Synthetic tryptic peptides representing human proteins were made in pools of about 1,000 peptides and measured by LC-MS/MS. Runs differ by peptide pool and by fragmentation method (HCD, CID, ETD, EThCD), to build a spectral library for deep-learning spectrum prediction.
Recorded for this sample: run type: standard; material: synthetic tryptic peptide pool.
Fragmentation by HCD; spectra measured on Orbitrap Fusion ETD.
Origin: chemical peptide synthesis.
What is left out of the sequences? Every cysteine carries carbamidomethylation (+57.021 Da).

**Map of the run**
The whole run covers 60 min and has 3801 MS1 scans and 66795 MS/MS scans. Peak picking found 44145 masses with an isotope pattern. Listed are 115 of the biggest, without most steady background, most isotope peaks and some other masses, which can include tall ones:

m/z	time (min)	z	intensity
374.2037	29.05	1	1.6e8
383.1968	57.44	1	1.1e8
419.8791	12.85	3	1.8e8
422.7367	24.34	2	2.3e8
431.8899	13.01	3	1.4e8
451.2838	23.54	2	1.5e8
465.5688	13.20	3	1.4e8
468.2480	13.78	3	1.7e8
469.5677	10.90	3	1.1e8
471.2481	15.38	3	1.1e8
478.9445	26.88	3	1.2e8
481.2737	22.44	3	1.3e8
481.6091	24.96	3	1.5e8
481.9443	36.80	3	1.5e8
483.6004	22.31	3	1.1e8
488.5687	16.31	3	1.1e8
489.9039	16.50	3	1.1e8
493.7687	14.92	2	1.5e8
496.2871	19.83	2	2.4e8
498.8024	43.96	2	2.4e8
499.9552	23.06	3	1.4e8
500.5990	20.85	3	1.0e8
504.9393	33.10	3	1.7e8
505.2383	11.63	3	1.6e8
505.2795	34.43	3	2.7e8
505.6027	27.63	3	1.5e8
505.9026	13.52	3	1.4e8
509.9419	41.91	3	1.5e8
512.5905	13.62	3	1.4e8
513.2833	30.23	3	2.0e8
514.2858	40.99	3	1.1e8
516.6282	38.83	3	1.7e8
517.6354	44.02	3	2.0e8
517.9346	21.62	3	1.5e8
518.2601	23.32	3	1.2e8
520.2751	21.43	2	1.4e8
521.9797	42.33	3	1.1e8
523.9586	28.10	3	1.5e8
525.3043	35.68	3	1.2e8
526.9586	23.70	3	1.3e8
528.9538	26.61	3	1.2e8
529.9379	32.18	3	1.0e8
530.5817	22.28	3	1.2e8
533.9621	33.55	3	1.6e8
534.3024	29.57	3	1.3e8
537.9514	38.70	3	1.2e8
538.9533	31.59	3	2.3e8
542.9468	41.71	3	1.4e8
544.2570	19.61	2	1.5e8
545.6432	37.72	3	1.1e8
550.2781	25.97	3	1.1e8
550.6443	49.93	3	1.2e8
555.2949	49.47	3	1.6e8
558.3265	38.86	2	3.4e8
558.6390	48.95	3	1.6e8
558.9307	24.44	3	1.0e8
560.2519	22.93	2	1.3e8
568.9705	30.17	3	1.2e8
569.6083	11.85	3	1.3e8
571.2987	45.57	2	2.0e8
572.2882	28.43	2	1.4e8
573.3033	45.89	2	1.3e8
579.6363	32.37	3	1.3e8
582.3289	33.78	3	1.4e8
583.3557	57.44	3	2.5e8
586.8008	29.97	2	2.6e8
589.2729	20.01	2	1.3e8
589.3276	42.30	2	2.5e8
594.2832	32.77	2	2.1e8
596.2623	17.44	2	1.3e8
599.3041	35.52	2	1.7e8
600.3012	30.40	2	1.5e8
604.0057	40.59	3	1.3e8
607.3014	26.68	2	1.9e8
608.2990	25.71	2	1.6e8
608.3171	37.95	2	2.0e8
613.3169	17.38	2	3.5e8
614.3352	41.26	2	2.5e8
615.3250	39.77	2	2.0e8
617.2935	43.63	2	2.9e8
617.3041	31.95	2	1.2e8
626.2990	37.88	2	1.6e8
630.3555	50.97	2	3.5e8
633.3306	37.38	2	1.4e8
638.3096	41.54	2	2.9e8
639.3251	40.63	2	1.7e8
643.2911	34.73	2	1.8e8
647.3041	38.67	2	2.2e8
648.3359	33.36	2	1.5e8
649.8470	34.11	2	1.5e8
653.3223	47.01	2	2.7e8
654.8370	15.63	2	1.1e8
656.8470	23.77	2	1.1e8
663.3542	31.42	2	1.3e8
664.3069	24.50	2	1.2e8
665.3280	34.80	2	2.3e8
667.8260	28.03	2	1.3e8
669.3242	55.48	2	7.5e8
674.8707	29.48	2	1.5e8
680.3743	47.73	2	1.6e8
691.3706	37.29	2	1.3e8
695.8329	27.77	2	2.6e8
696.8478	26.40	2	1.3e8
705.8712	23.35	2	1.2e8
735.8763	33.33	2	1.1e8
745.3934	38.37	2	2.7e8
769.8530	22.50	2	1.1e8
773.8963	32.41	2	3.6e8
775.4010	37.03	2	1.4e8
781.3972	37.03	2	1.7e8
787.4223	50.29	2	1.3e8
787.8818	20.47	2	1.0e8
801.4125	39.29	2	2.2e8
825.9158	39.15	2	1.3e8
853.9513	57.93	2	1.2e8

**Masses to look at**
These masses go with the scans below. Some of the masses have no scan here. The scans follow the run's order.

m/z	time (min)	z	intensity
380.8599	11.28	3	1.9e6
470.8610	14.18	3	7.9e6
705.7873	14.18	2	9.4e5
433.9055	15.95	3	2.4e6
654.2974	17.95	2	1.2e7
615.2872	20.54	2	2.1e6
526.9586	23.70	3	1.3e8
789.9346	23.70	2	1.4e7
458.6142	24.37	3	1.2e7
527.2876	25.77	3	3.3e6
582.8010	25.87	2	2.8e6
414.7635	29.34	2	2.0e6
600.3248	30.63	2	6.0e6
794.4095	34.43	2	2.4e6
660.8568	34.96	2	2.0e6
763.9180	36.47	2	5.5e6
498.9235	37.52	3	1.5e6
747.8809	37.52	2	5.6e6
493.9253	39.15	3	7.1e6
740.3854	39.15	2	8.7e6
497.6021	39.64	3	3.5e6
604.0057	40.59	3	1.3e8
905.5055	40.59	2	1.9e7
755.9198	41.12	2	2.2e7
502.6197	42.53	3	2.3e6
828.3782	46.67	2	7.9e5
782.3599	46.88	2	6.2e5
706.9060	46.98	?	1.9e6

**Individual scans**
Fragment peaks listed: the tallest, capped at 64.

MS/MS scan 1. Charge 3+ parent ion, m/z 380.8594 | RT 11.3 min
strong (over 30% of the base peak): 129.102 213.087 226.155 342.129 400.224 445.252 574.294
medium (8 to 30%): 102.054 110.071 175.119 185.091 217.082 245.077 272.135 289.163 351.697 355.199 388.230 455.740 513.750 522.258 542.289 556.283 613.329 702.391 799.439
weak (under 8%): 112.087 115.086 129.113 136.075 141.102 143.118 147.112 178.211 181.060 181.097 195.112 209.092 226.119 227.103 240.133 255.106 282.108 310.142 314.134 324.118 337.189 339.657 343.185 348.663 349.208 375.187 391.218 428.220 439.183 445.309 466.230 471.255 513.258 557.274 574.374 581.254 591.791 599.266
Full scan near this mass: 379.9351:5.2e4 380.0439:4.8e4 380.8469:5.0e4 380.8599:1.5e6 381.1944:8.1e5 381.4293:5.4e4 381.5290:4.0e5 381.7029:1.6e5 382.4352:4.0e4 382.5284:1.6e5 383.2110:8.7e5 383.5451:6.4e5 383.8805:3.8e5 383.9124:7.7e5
Best candidate: PDEPKEGVNR (confidence 0.99)
Fragment ions: Imm-E (102.054), Imm-R-NH3 (112.087), Imm-R (129.113), y1 (175.119), a2 (185.091), internal-EP-H2O (209.092), b2 (213.087), internal-DE-CO (217.082), internal-PK (226.155), internal-EP (227.103), internal-DE (245.077), y2-NH3 (272.135), y2 (289.163), a3 (314.134), b3-H2O (324.118), internal-EPK-H2O (337.189), b6-H2O 2+ (339.657), b3 (342.129), y6-NH3 2+ (343.185), b6 2+ (348.663), y6 2+ (351.697), internal-EPK (355.199), precursor-NH3 3+ (375.187), y3 (388.230), y7-H2O 2+ (391.218), y7 2+ (400.224), y4-NH3 (428.220), b4 (439.183), y4 (445.252), y8-H2O 2+ (455.740), y9-H2O 2+ (513.258), y9-NH3 2+ (513.750), y9 2+ (522.258), y5-H2O (556.283), y5-NH3 (557.274), y5 (574.294), y6 (702.391), y7 (799.439)

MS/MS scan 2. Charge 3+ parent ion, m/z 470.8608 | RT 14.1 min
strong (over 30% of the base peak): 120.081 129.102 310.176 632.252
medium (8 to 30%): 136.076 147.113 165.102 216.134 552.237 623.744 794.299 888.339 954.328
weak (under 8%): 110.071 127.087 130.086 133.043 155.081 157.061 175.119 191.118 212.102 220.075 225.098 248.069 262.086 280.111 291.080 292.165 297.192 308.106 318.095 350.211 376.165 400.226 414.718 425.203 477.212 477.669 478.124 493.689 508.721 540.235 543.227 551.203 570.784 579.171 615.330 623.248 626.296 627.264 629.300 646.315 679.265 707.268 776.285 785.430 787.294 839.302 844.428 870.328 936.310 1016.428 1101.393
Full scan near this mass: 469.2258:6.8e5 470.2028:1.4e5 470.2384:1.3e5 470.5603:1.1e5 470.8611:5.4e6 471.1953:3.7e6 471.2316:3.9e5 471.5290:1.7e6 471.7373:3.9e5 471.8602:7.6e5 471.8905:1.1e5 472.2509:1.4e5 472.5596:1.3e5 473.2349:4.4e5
Best candidate: FCSKTCSDDYK (confidence 0.99)
Fragment ions: Imm-F (120.081), y1-H2O (129.102), y1-NH3 (130.086), Imm-C(cam) (133.043), Imm-Y (136.076), y1 (147.113), internal-SK (216.134), internal-CS-CO (220.075), internal-CS (248.069), internal-TC (262.086), a2 (280.111), y2-H2O (292.165), b2 (308.106), y2 (310.176), internal-SDD (318.095), internal-CSK (376.165), y3 (425.203), internal-CSKT (477.212), internal-CSDD (478.124), b8 2+ (493.689), y8 2+ (508.721), y4 (540.235), y9-H2O 2+ (543.227), b9 2+ (551.203), y9 2+ (552.237), y10-H2O 2+ (623.248), y10-H2O 2+ M+1 (623.744), y5 (627.264), y10 2+ (632.252), y6 (787.294), y7-H2O (870.328), y7 (888.339), y8 (1016.428), b9 (1101.393)

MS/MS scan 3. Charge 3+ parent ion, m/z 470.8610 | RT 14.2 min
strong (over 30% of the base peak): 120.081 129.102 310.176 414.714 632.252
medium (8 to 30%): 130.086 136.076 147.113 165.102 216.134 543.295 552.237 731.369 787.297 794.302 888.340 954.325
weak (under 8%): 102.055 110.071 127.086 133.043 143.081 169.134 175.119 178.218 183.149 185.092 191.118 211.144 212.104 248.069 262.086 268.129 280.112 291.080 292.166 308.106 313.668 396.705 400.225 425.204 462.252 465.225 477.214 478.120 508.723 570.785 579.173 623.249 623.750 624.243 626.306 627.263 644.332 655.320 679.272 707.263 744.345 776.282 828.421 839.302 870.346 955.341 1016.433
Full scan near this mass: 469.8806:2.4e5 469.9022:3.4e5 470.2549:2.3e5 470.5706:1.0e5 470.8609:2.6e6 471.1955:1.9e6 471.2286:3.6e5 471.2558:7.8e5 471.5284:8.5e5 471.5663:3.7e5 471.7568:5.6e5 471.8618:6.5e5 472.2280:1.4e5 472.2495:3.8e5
The same precursor as scan 2 and at about the same time. Shared peaks include that scan's y3, y5, y6, y7, y8, y8 2+, y9 2+ and y10 2+.
Best candidate: FCSKTCSDDYK (confidence 0.99)
Fragment ions: Imm-F (120.081), y1-H2O (129.102), y1-NH3 (130.086), Imm-C(cam) (133.043), Imm-Y (136.076), y1 (147.113), internal-SK (216.134), internal-CS (248.069), internal-TC (262.086), a2 (280.112), y2-H2O (292.166), b2 (308.106), y2 (310.176), y3 (425.204), internal-CSKT (477.214), internal-CSDD (478.120), y8 2+ (508.723), y9 2+ (552.237), y10-H2O 2+ (623.249), y10-H2O 2+ M+1 (623.750), y10-H2O 2+ M+2 (624.243), y5 (627.263), y10 2+ (632.252), y6 (787.297), y7 (888.340), y8 (1016.433)

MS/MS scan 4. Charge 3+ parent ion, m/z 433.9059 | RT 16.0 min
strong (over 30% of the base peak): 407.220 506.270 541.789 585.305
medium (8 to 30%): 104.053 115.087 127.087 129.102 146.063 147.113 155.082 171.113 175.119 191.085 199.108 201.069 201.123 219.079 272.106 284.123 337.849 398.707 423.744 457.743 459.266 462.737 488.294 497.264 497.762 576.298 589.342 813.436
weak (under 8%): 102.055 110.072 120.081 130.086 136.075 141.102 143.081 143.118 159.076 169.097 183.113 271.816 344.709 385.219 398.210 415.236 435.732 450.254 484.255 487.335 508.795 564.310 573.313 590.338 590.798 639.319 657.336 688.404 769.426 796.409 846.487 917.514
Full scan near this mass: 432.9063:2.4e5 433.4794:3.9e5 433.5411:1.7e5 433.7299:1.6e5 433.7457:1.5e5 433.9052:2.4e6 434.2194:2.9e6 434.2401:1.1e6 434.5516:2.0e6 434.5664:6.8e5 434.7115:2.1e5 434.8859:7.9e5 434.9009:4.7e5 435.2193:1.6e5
Best candidate: PGEVAGTVTGQKR (confidence 0.99)
Fragment ions: Imm-E (102.055), a2 (127.087), b2 (155.082), y1 (175.119), b3 (284.123), y6 2+ (344.709), y8-NH3 2+ (415.236), y8 2+ (423.744), y9-H2O 2+ (450.254), y9 2+ (459.266), y4 (488.294), y10 2+ (508.795), y11-H2O 2+ (564.310), y11 2+ (573.313), y5 (589.342), y5 M+1 (590.338), y6 (688.404), y8 (846.487), y9 (917.514)

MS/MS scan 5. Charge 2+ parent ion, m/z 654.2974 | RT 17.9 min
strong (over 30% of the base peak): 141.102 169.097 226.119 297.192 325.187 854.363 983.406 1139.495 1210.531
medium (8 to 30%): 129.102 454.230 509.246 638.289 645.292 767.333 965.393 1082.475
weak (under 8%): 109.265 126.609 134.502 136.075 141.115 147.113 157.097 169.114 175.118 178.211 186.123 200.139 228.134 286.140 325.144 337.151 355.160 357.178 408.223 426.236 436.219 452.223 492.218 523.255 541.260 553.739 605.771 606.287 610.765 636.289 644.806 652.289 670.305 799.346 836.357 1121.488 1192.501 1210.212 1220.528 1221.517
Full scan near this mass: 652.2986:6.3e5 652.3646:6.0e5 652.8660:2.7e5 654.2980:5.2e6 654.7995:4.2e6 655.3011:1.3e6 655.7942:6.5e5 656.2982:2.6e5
Best candidate: PAGVESEEGGGYR (confidence 0.99)
Fragment ions: internal-GV-CO (129.102), Imm-Y (136.075), a2 (141.102), internal-GV (157.097), b2 (169.097), y1 (175.118), b3 (226.119), internal-AGV (228.134), internal-GVE (286.140), a4 (297.192), b4 (325.187), internal-AGVE (357.178), a5 (426.236), b5-H2O (436.219), y4 (452.223), b5 (454.230), y5 (509.246), b6-H2O (523.255), b6 (541.260), y12 2+ (605.771), y6 (638.289), precursor-H2O 2+ (645.292), b7-H2O (652.289), b7 (670.305), y7 (767.333), b8 (799.346), y8-H2O (836.357), y8 (854.363), y9-H2O (965.393), y9 (983.406), y10 (1082.475), y11-H2O (1121.488), y11 (1139.495), y12 (1210.531)

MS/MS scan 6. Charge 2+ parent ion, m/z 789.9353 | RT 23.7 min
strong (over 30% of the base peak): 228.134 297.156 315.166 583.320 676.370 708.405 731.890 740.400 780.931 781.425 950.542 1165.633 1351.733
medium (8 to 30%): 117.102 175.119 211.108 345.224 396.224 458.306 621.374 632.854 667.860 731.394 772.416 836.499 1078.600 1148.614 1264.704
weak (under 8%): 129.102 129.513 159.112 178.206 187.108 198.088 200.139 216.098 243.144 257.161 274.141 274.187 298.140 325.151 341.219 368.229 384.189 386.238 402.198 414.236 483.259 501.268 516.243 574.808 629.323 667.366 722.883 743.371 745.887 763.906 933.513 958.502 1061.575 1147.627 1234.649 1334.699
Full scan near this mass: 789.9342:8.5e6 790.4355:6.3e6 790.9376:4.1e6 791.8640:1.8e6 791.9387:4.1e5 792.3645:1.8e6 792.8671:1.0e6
Best candidate: VQSVSQNKSYLAVR (confidence 0.99)
Fragment ions: internal-SV-CO (159.112), y1 (175.119), internal-SV (187.108), internal-QS-H2O (198.088), a2 (200.139), b2-NH3 (211.108), internal-QS (216.098), b2 (228.134), internal-NK (243.144), y2-NH3 (257.161), internal-SVS (274.141), y2 (274.187), b3-H2O (297.156), b3-NH3 (298.140), b3 (315.166), y3 (345.224), a4 (386.238), b4-H2O (396.224), internal-QSVS (402.198), b4 (414.236), y4 (458.306), b5-H2O (483.259), b5 (501.268), y10-NH3 2+ (574.808), y10 2+ (583.320), y5 (621.374), b6 (629.323), y11 2+ (632.854), y12-H2O 2+ (667.366), y12-NH3 2+ (667.860), y12 2+ (676.370), y6 (708.405), y13-H2O 2+ (731.394), y13-NH3 2+ (731.890), y13 2+ (740.400), b7 (743.371), precursor-H2O 2+ (780.931), precursor-NH3 2+ (781.425), y7 (836.499), y8-NH3 (933.513), y8 (950.542), b9 (958.502), y9-NH3 (1061.575), y9 (1078.600), y10-H2O (1147.627), y10-NH3 (1148.614), y10 (1165.633), b11 (1234.649), y11 (1264.704), y12-NH3 (1334.699), y12 (1351.733)

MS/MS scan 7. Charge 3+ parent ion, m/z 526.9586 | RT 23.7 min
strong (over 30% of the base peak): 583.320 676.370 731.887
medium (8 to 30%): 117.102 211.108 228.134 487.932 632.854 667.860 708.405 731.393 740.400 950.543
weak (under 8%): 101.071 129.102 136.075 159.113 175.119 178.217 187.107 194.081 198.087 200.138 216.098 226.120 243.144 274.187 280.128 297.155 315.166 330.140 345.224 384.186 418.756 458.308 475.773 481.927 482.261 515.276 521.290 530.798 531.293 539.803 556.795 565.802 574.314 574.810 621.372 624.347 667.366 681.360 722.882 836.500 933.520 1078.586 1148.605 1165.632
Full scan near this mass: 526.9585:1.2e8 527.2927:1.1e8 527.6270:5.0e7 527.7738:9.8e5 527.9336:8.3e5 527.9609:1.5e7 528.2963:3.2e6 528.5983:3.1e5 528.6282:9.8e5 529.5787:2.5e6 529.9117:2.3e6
Same neutral mass as scan 6, at another charge and at about the same time. Shared peaks include scan 6's y6, y7, y8, y10, y10 2+, y11 2+, y12 2+ and y13 2+.
Best candidate: VQSVSQNKSYLAVR (confidence 0.99)
Fragment ions: Imm-Q (101.071), Imm-Y (136.075), internal-SV-CO (159.113), y1 (175.119), internal-SV (187.107), internal-QS-H2O (198.087), a2 (200.138), b2-NH3 (211.108), internal-QS (216.098), b2 (228.134), internal-NK (243.144), y2 (274.187), b3-H2O (297.155), b3 (315.166), internal-SQN (330.140), y3 (345.224), y7 2+ (418.756), y4 (458.308), y8 2+ (475.773), y9-H2O 2+ (530.798), y9-NH3 2+ (531.293), y9 2+ (539.803), y10-H2O 2+ (574.314), y10-NH3 2+ (574.810), y10 2+ (583.320), y5 (621.372), y11 2+ (632.854), y12-H2O 2+ (667.366), y12-NH3 2+ (667.860), y12 2+ (676.370), y6 (708.405), y13-H2O 2+ (731.393), y13-NH3 2+ (731.887), y13 2+ (740.400), y7 (836.500), y8-NH3 (933.520), y8 (950.543), y10-NH3 (1148.605), y10 (1165.632)

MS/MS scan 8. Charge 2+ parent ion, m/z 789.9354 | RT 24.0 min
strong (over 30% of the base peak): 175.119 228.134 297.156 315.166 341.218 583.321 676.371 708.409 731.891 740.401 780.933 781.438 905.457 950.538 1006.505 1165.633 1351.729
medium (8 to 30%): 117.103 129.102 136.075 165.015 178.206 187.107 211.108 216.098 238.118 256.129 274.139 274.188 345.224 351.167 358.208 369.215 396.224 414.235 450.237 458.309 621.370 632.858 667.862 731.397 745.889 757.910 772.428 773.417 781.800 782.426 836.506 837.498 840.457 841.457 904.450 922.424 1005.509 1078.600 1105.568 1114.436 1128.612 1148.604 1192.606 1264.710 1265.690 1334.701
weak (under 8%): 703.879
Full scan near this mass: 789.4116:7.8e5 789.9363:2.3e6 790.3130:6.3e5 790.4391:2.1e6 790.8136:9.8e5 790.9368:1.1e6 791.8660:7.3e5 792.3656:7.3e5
Same precursor as scan 6 and at about the same time. Shared peaks include scan 6's y9, y10, y10 2+, y11, y11 2+, y12, y12 2+ and y13 2+.
Best candidate: VQSVSQNKSYLAVR (confidence 0.99)
Fragment ions: Imm-Y (136.075), y1 (175.119), internal-SV (187.107), b2-NH3 (211.108), internal-QS (216.098), b2 (228.134), internal-SVS-H2O (256.129), internal-SVS (274.139), y2 (274.188), b3-H2O (297.156), b3 (315.166), y3 (345.224), b4-H2O (396.224), b4 (414.235), y4 (458.309), y10 2+ (583.321), y5 (621.370), y11 2+ (632.858), y12-NH3 2+ (667.862), y12 2+ (676.371), y6 (708.409), y13-H2O 2+ (731.397), y13-NH3 2+ (731.891), y13 2+ (740.401), precursor-H2O 2+ (780.933), precursor-H2O 2+ M+1 (781.438), y7 (836.506), y7 M+1 (837.498), y8 (950.538), y9 (1078.600), y10-NH3 (1148.604), y10 (1165.633), y11 (1264.710), y12-NH3 (1334.701), y12 (1351.729)

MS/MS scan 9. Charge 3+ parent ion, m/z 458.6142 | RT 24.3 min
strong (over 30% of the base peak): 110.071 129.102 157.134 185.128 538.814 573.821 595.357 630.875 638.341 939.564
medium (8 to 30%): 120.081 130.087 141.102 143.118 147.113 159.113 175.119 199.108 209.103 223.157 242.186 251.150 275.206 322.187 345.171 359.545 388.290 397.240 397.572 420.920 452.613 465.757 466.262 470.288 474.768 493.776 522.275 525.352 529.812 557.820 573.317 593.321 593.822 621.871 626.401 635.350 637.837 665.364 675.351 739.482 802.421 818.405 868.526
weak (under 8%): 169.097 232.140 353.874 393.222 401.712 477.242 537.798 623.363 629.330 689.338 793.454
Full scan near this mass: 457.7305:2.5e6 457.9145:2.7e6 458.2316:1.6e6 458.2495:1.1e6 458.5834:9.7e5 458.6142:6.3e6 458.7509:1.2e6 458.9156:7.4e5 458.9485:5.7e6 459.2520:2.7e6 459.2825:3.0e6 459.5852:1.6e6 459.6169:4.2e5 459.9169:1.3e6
Best candidate: IALHAELTHLKK (confidence 0.99)
Fragment ions: Imm-H (110.071), y1-H2O (129.102), y1-NH3 (130.087), y1 (147.113), a2 (157.134), b2 (185.128), internal-HA (209.103), internal-LH-CO (223.157), internal-LK (242.186), internal-LH (251.150), y2 (275.206), internal-ALH (322.187), y9 3+ (359.545), y3 (388.290), internal-ALHA (393.222), y10 3+ (397.240), y10 3+ M+1 (397.572), y11 3+ (420.920), precursor-H2O 3+ (452.613), y8 2+ (470.288), b9 2+ (493.776), y4 (525.352), y9-H2O 2+ (529.812), y9 2+ (538.814), y10 2+ (595.357), y11-H2O 2+ (621.871), y5 (626.401), y11 2+ (630.875), b6 (635.350), y6 (739.482), y7 (868.526), y8 (939.564)

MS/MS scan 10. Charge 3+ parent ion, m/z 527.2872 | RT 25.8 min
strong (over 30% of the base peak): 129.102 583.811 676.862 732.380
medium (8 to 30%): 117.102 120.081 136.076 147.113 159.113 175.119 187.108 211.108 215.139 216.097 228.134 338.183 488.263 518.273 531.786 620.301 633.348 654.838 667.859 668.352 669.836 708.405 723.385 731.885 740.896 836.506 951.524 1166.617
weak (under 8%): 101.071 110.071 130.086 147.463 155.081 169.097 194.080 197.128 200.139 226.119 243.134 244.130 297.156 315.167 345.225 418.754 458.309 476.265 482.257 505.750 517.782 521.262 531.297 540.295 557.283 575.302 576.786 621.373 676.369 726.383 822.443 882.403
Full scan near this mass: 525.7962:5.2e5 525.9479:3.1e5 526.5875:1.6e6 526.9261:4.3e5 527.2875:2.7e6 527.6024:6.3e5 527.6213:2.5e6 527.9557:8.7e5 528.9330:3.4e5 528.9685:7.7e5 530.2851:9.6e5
Compared with scan 8, this peptide measures about 0.98 Da heavier. Recurring here: scan 8's b2, b3, y1, y3, y4, y5, y6 and y7. Moved by the same mass, divided by the ion's charge: scan 8's y8 to 951.524, y10 to 1166.617, y10 2+ to 583.811, y11 2+ to 633.348, y12 2+ to 676.862.
Best candidate: VQSVSQN[Deamidated]KSYLAVR (confidence 0.99)
Fragment ions: Imm-Q (101.071), Imm-Y (136.076), internal-SV-CO (159.113), internal-SV-H2O (169.097), y1 (175.119), internal-SV (187.108), a2 (200.139), b2-NH3 (211.108), internal-QS (216.097), b2 (228.134), internal-N[Deamidated]K (244.130), b3-H2O (297.156), b3 (315.167), y3 (345.225), y7 2+ (418.754), y4 (458.309), y8 2+ (476.265), y9-H2O 2+ (531.297), y9-NH3 2+ (531.786), y9 2+ (540.295), y10-NH3 2+ (575.302), y10 2+ (583.811), y5 (621.373), y11 2+ (633.348), y12-H2O 2+ (667.859), y12-NH3 2+ (668.352), y12 2+ (676.862), y6 (708.405), y13-H2O 2+ (731.885), y13-NH3 2+ (732.380), y13 2+ (740.896), y7 (836.506), y8 (951.524), y10 (1166.617)

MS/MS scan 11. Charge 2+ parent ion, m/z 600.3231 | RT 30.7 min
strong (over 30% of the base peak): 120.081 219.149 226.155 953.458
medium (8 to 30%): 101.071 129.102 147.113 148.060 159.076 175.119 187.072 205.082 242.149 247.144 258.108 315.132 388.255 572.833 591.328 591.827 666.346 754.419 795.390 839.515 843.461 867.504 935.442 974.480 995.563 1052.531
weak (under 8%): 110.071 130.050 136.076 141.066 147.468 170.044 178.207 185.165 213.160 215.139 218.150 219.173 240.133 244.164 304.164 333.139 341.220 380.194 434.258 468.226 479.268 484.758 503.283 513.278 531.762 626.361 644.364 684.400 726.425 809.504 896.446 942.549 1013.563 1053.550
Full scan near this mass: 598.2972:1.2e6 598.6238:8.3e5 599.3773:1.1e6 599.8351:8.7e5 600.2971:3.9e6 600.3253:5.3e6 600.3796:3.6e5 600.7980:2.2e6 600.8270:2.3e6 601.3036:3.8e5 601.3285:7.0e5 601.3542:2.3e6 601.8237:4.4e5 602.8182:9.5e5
Best candidate: GEAVRLQLQGE (confidence 0.99)
Fragment ions: Imm-Q (101.071), y1-H2O (130.050), y1 (148.060), a2 (159.076), b2 (187.072), y2 (205.082), b3 (258.108), y3-H2O (315.132), y3 (333.139), b8 2+ (434.258), b5 (513.278), b6 (626.361), a7 (726.425), b7 (754.419), a8 (839.515), y7 (843.461), b8 (867.504), b9 (995.563), y9 (1013.563)

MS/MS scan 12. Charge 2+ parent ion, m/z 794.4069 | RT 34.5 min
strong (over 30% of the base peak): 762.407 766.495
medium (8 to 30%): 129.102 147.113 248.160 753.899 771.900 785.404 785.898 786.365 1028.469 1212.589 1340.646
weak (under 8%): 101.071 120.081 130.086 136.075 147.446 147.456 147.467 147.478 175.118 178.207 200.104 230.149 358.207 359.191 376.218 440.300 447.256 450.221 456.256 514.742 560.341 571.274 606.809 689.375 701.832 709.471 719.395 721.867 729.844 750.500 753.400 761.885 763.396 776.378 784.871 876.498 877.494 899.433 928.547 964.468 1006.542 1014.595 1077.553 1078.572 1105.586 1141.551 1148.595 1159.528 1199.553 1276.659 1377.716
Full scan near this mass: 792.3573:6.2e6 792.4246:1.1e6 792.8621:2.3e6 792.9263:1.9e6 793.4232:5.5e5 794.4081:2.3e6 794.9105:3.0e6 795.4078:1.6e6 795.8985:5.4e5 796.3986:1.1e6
Best candidate: [Gln->pyro-Glu]-QLREM[Oxidation]ELELAQTK (confidence 0.99)
Fragment ions: Imm-Q (101.071), y1-H2O (129.102), y1-NH3 (130.086), y1 (147.113), y2-H2O (230.149), y2 (248.160), y3-H2O (358.207), y3-NH3 (359.191), y3 (376.218), y4 (447.256), b7 2+ (450.221), b8 2+ (514.742), y5 (560.341), b9 2+ (571.274), b10 2+ (606.809), y6 (689.375), precursor-CH4SO 2+ (762.407), precursor-H2O 2+ (785.404), precursor-NH3 2+ (785.898), b7 (899.433), b8-CH4SO (964.468), b8 (1028.469), b9-CH4SO (1077.553), b9-CH4SO M+1 (1078.572), b9 (1141.551), b10-CH4SO (1148.595), b10 (1212.589), b11-CH4SO (1276.659), b11 (1340.646), b12-CH4SO (1377.716)

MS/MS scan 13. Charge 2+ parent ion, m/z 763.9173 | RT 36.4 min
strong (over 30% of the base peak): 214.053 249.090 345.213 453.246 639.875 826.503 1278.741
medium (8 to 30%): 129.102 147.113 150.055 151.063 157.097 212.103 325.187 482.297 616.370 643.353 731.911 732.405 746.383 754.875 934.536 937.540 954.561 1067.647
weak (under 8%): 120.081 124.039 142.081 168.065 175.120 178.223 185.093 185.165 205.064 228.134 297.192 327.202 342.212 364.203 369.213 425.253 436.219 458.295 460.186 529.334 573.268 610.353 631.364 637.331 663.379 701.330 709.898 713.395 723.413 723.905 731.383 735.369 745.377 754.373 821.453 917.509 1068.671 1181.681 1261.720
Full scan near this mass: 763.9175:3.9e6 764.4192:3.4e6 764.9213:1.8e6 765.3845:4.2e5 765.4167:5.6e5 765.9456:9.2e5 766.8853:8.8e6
Best candidate: TM[Oxidation]PNLQPISALPTK (confidence 0.99)
Fragment ions: y1-H2O (129.102), y1 (147.113), b2-CH4SO (185.093), internal-PN (212.103), internal-NL (228.134), b2 (249.090), internal-PNL (325.187), y3-H2O (327.202), y3 (345.213), internal-PISA (369.213), internal-PNLQ (453.246), y4 (458.295), b4 (460.186), internal-PISAL (482.297), y5 (529.334), b5 (573.268), y6 (616.370), y12-NH3 2+ (631.364), b6-CH4SO (637.331), y12 2+ (639.875), internal-PNLQPI (663.379), b6 (701.330), y13 2+ (713.395), precursor-CH4SO 2+ (731.911), precursor-CH4SO 2+ M+1 (732.405), y8 (826.503), y9-NH3 (937.540), y9 (954.561), y10 (1067.647), y11 (1181.681), y12-NH3 (1261.720), y12 (1278.741)

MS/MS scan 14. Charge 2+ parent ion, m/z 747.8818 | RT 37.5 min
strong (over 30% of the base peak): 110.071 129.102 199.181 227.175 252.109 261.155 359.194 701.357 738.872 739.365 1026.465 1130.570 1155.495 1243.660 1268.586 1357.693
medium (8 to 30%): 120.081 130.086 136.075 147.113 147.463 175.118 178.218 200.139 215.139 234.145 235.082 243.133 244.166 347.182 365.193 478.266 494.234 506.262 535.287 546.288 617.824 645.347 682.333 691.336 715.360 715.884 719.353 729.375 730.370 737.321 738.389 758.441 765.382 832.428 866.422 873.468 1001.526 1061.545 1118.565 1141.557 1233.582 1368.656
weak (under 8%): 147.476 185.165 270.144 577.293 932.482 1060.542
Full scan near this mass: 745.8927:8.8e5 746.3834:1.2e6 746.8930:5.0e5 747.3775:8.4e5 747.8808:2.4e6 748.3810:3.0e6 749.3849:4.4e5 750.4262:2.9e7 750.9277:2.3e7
Best candidate: HNLEQDLVREEL (confidence 0.99)
Fragment ions: Imm-H (110.071), b2-NH3 (235.082), y2-H2O (243.133), b2 (252.109), b3-H2O (347.182), b3 (365.193), b4 (494.234), y4 (546.288), b11 2+ (682.333), b6 (737.321), precursor-H2O 2+ (738.872), precursor-NH3 2+ (739.365), y6 (758.441), y7 (873.468), y8 (1001.526), y9 (1130.570), y10 (1243.660), y11 (1357.693)

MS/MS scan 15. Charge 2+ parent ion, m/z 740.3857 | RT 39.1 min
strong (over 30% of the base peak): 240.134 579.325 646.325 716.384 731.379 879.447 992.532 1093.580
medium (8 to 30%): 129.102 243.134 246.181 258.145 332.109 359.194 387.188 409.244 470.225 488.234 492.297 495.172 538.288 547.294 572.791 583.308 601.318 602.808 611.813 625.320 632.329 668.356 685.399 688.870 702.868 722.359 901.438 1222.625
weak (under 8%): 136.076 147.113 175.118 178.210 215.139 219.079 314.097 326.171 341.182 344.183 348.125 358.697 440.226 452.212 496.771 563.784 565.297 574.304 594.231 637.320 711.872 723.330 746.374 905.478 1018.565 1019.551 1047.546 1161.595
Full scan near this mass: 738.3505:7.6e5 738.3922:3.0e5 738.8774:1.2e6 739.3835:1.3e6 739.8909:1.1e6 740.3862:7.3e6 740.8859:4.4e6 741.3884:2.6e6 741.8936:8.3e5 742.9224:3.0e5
Best candidate: GSLETLYHSRFLG (confidence 0.99)
Fragment ions: Imm-Y (136.076), internal-TL (215.139), b3-H2O (240.134), internal-LE (243.134), b3 (258.145), internal-LET-H2O (326.171), internal-LET (344.183), y6 2+ (358.697), a4 (359.194), b4 (387.188), y7 2+ (440.226), b5-H2O (470.225), b5 (488.234), y4 (492.297), y8 2+ (496.771), y9-H2O 2+ (538.288), y9 2+ (547.294), b10-H2O 2+ (563.784), b10 2+ (572.791), y5 (579.325), b6-H2O (583.308), b6 (601.318), y10-H2O 2+ (602.808), y10 2+ (611.813), b11-H2O 2+ (637.320), b11 2+ (646.325), y11 2+ (668.356), b12 2+ (702.868), y12 2+ (711.872), y6 (716.384), precursor-H2O 2+ (731.379), b7-H2O (746.374), y7 (879.447), b8 (901.438), y8 (992.532), y9 (1093.580), y10 (1222.625)

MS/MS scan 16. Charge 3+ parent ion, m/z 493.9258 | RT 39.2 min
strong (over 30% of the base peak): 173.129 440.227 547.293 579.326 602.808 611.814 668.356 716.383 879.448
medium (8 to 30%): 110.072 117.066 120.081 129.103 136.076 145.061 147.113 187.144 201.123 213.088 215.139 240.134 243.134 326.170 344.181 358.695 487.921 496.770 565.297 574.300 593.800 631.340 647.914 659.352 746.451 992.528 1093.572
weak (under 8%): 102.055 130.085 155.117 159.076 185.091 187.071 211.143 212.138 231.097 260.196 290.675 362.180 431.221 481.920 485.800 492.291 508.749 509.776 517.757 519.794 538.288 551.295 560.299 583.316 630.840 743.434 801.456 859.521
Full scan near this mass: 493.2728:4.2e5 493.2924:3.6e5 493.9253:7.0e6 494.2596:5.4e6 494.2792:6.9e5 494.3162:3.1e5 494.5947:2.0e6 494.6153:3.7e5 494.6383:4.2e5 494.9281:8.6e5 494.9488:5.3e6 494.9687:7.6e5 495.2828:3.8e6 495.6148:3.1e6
Same neutral mass as scan 15, at another charge and at about the same time. Shared peaks include that scan's y7, y7 2+, y8, y8 2+, y9, y9 2+, y10 2+ and y11 2+.
Best candidate: GSLETLYHSRFLG (confidence 0.99)
Fragment ions: Imm-E (102.055), Imm-H (110.072), a2 (117.066), Imm-F (120.081), Imm-Y (136.076), b2 (145.061), internal-SL-CO (173.129), internal-TL-CO (187.144), internal-SL (201.123), internal-ET-H2O (213.088), internal-TL (215.139), internal-ET (231.097), b3-H2O (240.134), internal-LE (243.134), internal-LET-H2O (326.170), internal-LET (344.181), y6 2+ (358.695), y7-H2O 2+ (431.221), y7 2+ (440.227), precursor-H2O 3+ (487.921), y4 (492.291), y8 2+ (496.770), y9-H2O 2+ (538.288), y9 2+ (547.293), y5 (579.326), y10-H2O 2+ (602.808), y10 2+ (611.814), y11-H2O 2+ (659.352), y11 2+ (668.356), y6 (716.383), y7 (879.448), y8 (992.528), y9 (1093.572)

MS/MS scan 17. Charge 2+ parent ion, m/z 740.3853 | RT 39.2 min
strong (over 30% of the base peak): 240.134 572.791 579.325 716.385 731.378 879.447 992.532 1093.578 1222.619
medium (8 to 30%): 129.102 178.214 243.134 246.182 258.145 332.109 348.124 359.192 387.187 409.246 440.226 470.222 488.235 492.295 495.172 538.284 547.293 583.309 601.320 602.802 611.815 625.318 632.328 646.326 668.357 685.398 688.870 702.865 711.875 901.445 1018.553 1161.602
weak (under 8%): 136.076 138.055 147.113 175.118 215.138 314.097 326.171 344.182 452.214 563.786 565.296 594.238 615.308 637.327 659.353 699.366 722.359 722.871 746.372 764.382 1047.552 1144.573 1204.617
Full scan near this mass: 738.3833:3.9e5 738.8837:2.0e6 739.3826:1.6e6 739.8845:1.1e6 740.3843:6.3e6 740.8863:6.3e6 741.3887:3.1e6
Same neutral mass as scan 16, in a different charge state and at about the same time. Shared peaks include scan 16's y6, y7, y7 2+, y8, y9, y9 2+, y10 2+ and y11 2+.
Best candidate: GSLETLYHSRFLG (confidence 0.99)
Fragment ions: Imm-Y (136.076), internal-TL (215.138), b3-H2O (240.134), internal-LE (243.134), b3 (258.145), internal-LET-H2O (326.171), internal-LET (344.182), a4 (359.192), b4 (387.187), y7 2+ (440.226), b5-H2O (470.222), b5 (488.235), y4 (492.295), y9-H2O 2+ (538.284), y9 2+ (547.293), b10-H2O 2+ (563.786), b10 2+ (572.791), y5 (579.325), b6-H2O (583.309), b6 (601.320), y10 2+ (611.815), b11 2+ (646.326), y11-H2O 2+ (659.353), y11 2+ (668.357), b12 2+ (702.865), y12 2+ (711.875), y6 (716.385), precursor-H2O 2+ (731.378), b7-H2O (746.372), b7 (764.382), y7 (879.447), b8 (901.445), y8 (992.532), y9 (1093.578), b10 (1144.573), y10-H2O (1204.617), y10 (1222.619)

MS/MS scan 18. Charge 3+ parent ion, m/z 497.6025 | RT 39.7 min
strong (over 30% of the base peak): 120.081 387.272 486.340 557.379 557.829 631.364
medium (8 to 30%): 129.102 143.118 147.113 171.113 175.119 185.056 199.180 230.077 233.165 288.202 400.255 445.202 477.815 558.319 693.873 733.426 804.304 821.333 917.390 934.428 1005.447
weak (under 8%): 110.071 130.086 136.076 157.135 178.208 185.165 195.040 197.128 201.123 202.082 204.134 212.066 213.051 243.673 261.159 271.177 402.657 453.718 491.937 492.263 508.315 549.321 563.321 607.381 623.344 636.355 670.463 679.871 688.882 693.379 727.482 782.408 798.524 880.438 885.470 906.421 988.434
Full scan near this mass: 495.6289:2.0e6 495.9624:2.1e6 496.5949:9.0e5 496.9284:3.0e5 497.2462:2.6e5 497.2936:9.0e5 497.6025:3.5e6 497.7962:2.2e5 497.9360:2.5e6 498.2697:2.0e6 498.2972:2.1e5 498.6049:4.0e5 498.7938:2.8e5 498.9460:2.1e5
Best candidate: DNFCRAGLAVVLR (confidence 0.99)
Fragment ions: Imm-F (120.081), internal-GL-CO (143.118), internal-GL (171.113), y1 (175.119), a2 (202.082), b2-H2O (212.066), b2-NH3 (213.051), b2 (230.077), y4 2+ (243.673), y2-NH3 (271.177), y2 (288.202), y3 (387.272), b7-NH3 2+ (402.657), internal-CRAG (445.202), y9 2+ (477.815), y4 (486.340), y10-NH3 2+ (549.321), y5 (557.379), y10 2+ (557.829), y11 2+ (631.364), y6 (670.463), y12-NH3 2+ (679.871), y7 (727.482), y8 (798.524), b7-NH3 (804.304), b7 (821.333), a8 (906.421), b8-NH3 (917.390), b8 (934.428), b9-NH3 (988.434), b9 (1005.447)

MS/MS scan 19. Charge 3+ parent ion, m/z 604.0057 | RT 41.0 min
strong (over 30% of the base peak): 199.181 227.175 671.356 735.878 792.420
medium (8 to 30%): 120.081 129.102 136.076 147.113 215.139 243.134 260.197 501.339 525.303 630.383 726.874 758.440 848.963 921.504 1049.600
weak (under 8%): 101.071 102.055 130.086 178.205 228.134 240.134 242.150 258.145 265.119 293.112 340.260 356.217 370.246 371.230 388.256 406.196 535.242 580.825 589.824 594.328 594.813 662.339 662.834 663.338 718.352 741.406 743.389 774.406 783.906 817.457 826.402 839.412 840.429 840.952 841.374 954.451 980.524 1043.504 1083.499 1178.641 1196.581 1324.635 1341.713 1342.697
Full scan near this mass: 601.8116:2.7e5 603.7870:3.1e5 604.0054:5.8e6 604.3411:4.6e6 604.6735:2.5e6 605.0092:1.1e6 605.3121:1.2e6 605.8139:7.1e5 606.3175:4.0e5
Best candidate: LLLEYEKYQELQLK (confidence 0.99)
Fragment ions: Imm-Q (101.071), Imm-E (102.055), y1-H2O (129.102), y1-NH3 (130.086), Imm-Y (136.076), y1 (147.113), a2 (199.181), internal-LE-CO (215.139), b2 (227.175), internal-EK-H2O (240.134), internal-LQ (242.150), internal-LE (243.134), internal-EK (258.145), y2 (260.197), internal-EY-CO (265.119), internal-EY (293.112), b3 (340.260), internal-LLE (356.217), y3-H2O (370.246), y3-NH3 (371.230), y3 (388.256), internal-LEY (406.196), y4 (501.339), y8 2+ (525.303), internal-LEYE (535.242), y9-H2O 2+ (580.825), y9 2+ (589.824), y5 (630.383), y10 2+ (671.356), y11-H2O 2+ (726.874), y11 2+ (735.878), y6 (758.440), y12-NH3 2+ (783.906), y12 2+ (792.420), y13 2+ (848.963), y7 (921.504), y8 (1049.600), y9 (1178.641), y10 (1341.713), y10 M+1 (1342.697)

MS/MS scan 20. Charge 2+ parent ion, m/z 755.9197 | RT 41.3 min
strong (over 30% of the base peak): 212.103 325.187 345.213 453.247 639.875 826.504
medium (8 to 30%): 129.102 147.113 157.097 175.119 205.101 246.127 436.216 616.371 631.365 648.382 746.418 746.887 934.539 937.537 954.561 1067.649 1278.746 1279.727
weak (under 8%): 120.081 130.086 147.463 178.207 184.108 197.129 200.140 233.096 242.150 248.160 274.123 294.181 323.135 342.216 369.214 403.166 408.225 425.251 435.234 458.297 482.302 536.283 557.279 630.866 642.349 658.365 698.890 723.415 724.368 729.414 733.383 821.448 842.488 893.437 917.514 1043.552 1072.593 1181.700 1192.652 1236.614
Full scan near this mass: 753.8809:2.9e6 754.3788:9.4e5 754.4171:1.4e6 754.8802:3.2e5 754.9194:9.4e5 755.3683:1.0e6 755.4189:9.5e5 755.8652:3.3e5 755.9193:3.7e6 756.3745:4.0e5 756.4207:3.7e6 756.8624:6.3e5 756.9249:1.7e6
Relative to scan 13, this peptide measures about 16.00 Da lighter. Shared peaks include scan 13's y4, y6, y8, y9, y10, y11, y12 and y12 2+. Shifted by that mass: that scan's b2 to 233.096, b5 to 557.279.
Best candidate: TMPNLQPISALPTK (confidence 0.99)
Fragment ions: y1-H2O (129.102), y1-NH3 (130.086), y1 (147.113), internal-PN-CO (184.108), a2 (205.101), internal-PN (212.103), b2 (233.096), internal-LQ (242.150), y2 (248.160), internal-PNL (325.187), y3 (345.213), internal-PISA (369.214), internal-PNLQ (453.247), y4 (458.297), internal-PISAL (482.302), b5 (557.279), y6 (616.371), y12-H2O 2+ (630.866), y12-NH3 2+ (631.365), y12 2+ (639.875), y8 (826.504), y9-NH3 (937.537), y9 (954.561), y10 (1067.649), y11 (1181.700), y12 (1278.746)

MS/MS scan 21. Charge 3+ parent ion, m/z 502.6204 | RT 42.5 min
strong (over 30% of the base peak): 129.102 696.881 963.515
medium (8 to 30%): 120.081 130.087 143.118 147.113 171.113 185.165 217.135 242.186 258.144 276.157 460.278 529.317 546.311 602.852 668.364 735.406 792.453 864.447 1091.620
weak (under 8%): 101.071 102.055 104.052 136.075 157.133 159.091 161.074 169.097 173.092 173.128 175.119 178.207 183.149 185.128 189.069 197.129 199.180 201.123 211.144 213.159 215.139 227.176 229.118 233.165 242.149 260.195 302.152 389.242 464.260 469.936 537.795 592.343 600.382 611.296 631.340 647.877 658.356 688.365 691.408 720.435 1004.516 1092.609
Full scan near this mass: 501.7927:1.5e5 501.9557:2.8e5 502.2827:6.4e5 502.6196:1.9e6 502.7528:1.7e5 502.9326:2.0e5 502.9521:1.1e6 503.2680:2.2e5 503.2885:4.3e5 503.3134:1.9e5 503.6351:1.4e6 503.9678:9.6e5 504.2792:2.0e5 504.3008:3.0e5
Best candidate: IGMLKVEFQALEK (confidence 0.99)
Fragment ions: Imm-Q (101.071), Imm-E (102.055), Imm-M (104.052), Imm-F (120.081), y1-H2O (129.102), y1-NH3 (130.087), a2 (143.118), y1 (147.113), internal-AL-CO (157.133), internal-GM-CO (161.074), b2 (171.113), internal-AL (185.128), internal-GM (189.069), internal-VE-CO (201.123), internal-VE (229.118), internal-LK (242.186), y2-H2O (258.144), y2 (276.157), b3 (302.152), y3 (389.242), y4 (460.278), y9-NH3 2+ (537.795), y9 2+ (546.311), y10 2+ (602.852), y11 2+ (668.364), y12-NH3 2+ (688.365), y12 2+ (696.881), y6 (735.406), y7 (864.447), y8 (963.515), y9 (1091.620), y9 M+1 (1092.609)

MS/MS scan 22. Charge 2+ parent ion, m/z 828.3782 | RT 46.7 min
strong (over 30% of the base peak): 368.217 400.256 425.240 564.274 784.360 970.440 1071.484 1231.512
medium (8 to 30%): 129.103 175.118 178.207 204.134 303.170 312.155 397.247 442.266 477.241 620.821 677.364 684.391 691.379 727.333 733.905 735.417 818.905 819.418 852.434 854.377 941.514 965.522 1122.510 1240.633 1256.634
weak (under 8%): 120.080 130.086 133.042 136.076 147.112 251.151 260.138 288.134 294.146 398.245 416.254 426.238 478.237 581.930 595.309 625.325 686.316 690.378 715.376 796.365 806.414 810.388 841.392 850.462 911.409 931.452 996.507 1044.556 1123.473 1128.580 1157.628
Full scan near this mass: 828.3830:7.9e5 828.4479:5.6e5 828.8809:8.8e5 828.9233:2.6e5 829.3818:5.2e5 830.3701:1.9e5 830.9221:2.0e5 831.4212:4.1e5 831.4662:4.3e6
Best candidate: [Gln->pyro-Glu]-QSLLCTWGYSSNTR (confidence 0.99)
Fragment ions: Imm-C(cam) (133.042), Imm-Y (136.076), y1 (175.118), internal-TW-CO (260.138), internal-TW (288.134), b3-H2O (294.146), b3 (312.155), a4 (397.247), a4 M+1 (398.245), b4 (425.240), b4 M+1 (426.238), y4 (477.241), y4 M+1 (478.237), y5 (564.274), b6 (686.316), y6 (727.333), y7 (784.360), b7-H2O (854.377), b8-H2O (911.409), y8 (970.440), y9 (1071.484), y10 (1231.512)

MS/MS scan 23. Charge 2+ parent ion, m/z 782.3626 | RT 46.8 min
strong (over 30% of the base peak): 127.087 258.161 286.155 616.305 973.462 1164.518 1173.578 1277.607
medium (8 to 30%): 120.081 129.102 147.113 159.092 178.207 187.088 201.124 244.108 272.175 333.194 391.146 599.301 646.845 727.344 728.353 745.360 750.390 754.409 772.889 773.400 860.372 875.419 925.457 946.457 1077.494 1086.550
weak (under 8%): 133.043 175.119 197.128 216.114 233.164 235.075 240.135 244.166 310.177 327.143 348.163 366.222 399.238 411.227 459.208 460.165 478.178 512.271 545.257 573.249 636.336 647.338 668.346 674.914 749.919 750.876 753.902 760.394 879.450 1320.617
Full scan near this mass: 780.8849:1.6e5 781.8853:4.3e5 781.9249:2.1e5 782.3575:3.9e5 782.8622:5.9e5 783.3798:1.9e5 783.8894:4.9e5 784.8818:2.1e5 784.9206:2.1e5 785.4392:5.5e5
Best candidate: GWM[Oxidation]SILDEPGEWK (confidence 0.99)
Fragment ions: y1-H2O (129.102), y1 (147.113), Imm-W (159.092), a2 (216.114), b2 (244.108), b3-CH4SO (327.143), y2 (333.194), internal-M[Oxidation]SI (348.163), b3 (391.146), b4-H2O (460.165), b4 (478.178), b5-H2O (573.249), y5 (616.305), y6-H2O (727.344), y6 (745.360), y7 (860.372), y8 (973.462), y9 (1086.550), y10 (1173.578), y11 (1320.617)

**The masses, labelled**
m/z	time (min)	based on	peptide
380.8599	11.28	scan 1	PDEPKEGVNR
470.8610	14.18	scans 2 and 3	FCSKTCSDDYK
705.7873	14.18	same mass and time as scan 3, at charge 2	FCSKTCSDDYK
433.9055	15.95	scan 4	PGEVAGTVTGQKR
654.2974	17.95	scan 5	PAGVESEEGGGYR
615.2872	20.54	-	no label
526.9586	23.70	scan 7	VQSVSQNKSYLAVR
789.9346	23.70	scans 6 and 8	VQSVSQNKSYLAVR
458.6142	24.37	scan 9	IALHAELTHLKK
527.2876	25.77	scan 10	VQSVSQN[Deamidated]KSYLAVR
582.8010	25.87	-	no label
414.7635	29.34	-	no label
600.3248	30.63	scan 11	GEAVRLQLQGE
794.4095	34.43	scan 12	[Gln->pyro-Glu]-QLREM[Oxidation]ELELAQTK
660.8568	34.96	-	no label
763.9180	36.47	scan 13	TM[Oxidation]PNLQPISALPTK
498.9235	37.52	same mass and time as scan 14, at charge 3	HNLEQDLVREEL
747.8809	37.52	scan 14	HNLEQDLVREEL
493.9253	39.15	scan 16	GSLETLYHSRFLG
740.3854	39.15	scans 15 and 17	GSLETLYHSRFLG
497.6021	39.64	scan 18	DNFCRAGLAVVLR
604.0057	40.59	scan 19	LLLEYEKYQELQLK
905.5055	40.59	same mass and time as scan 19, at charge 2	LLLEYEKYQELQLK
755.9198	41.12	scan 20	TMPNLQPISALPTK
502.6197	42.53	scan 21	IGMLKVEFQALEK
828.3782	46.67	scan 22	[Gln->pyro-Glu]-QSLLCTWGYSSNTR
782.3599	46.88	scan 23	GWM[Oxidation]SILDEPGEWK
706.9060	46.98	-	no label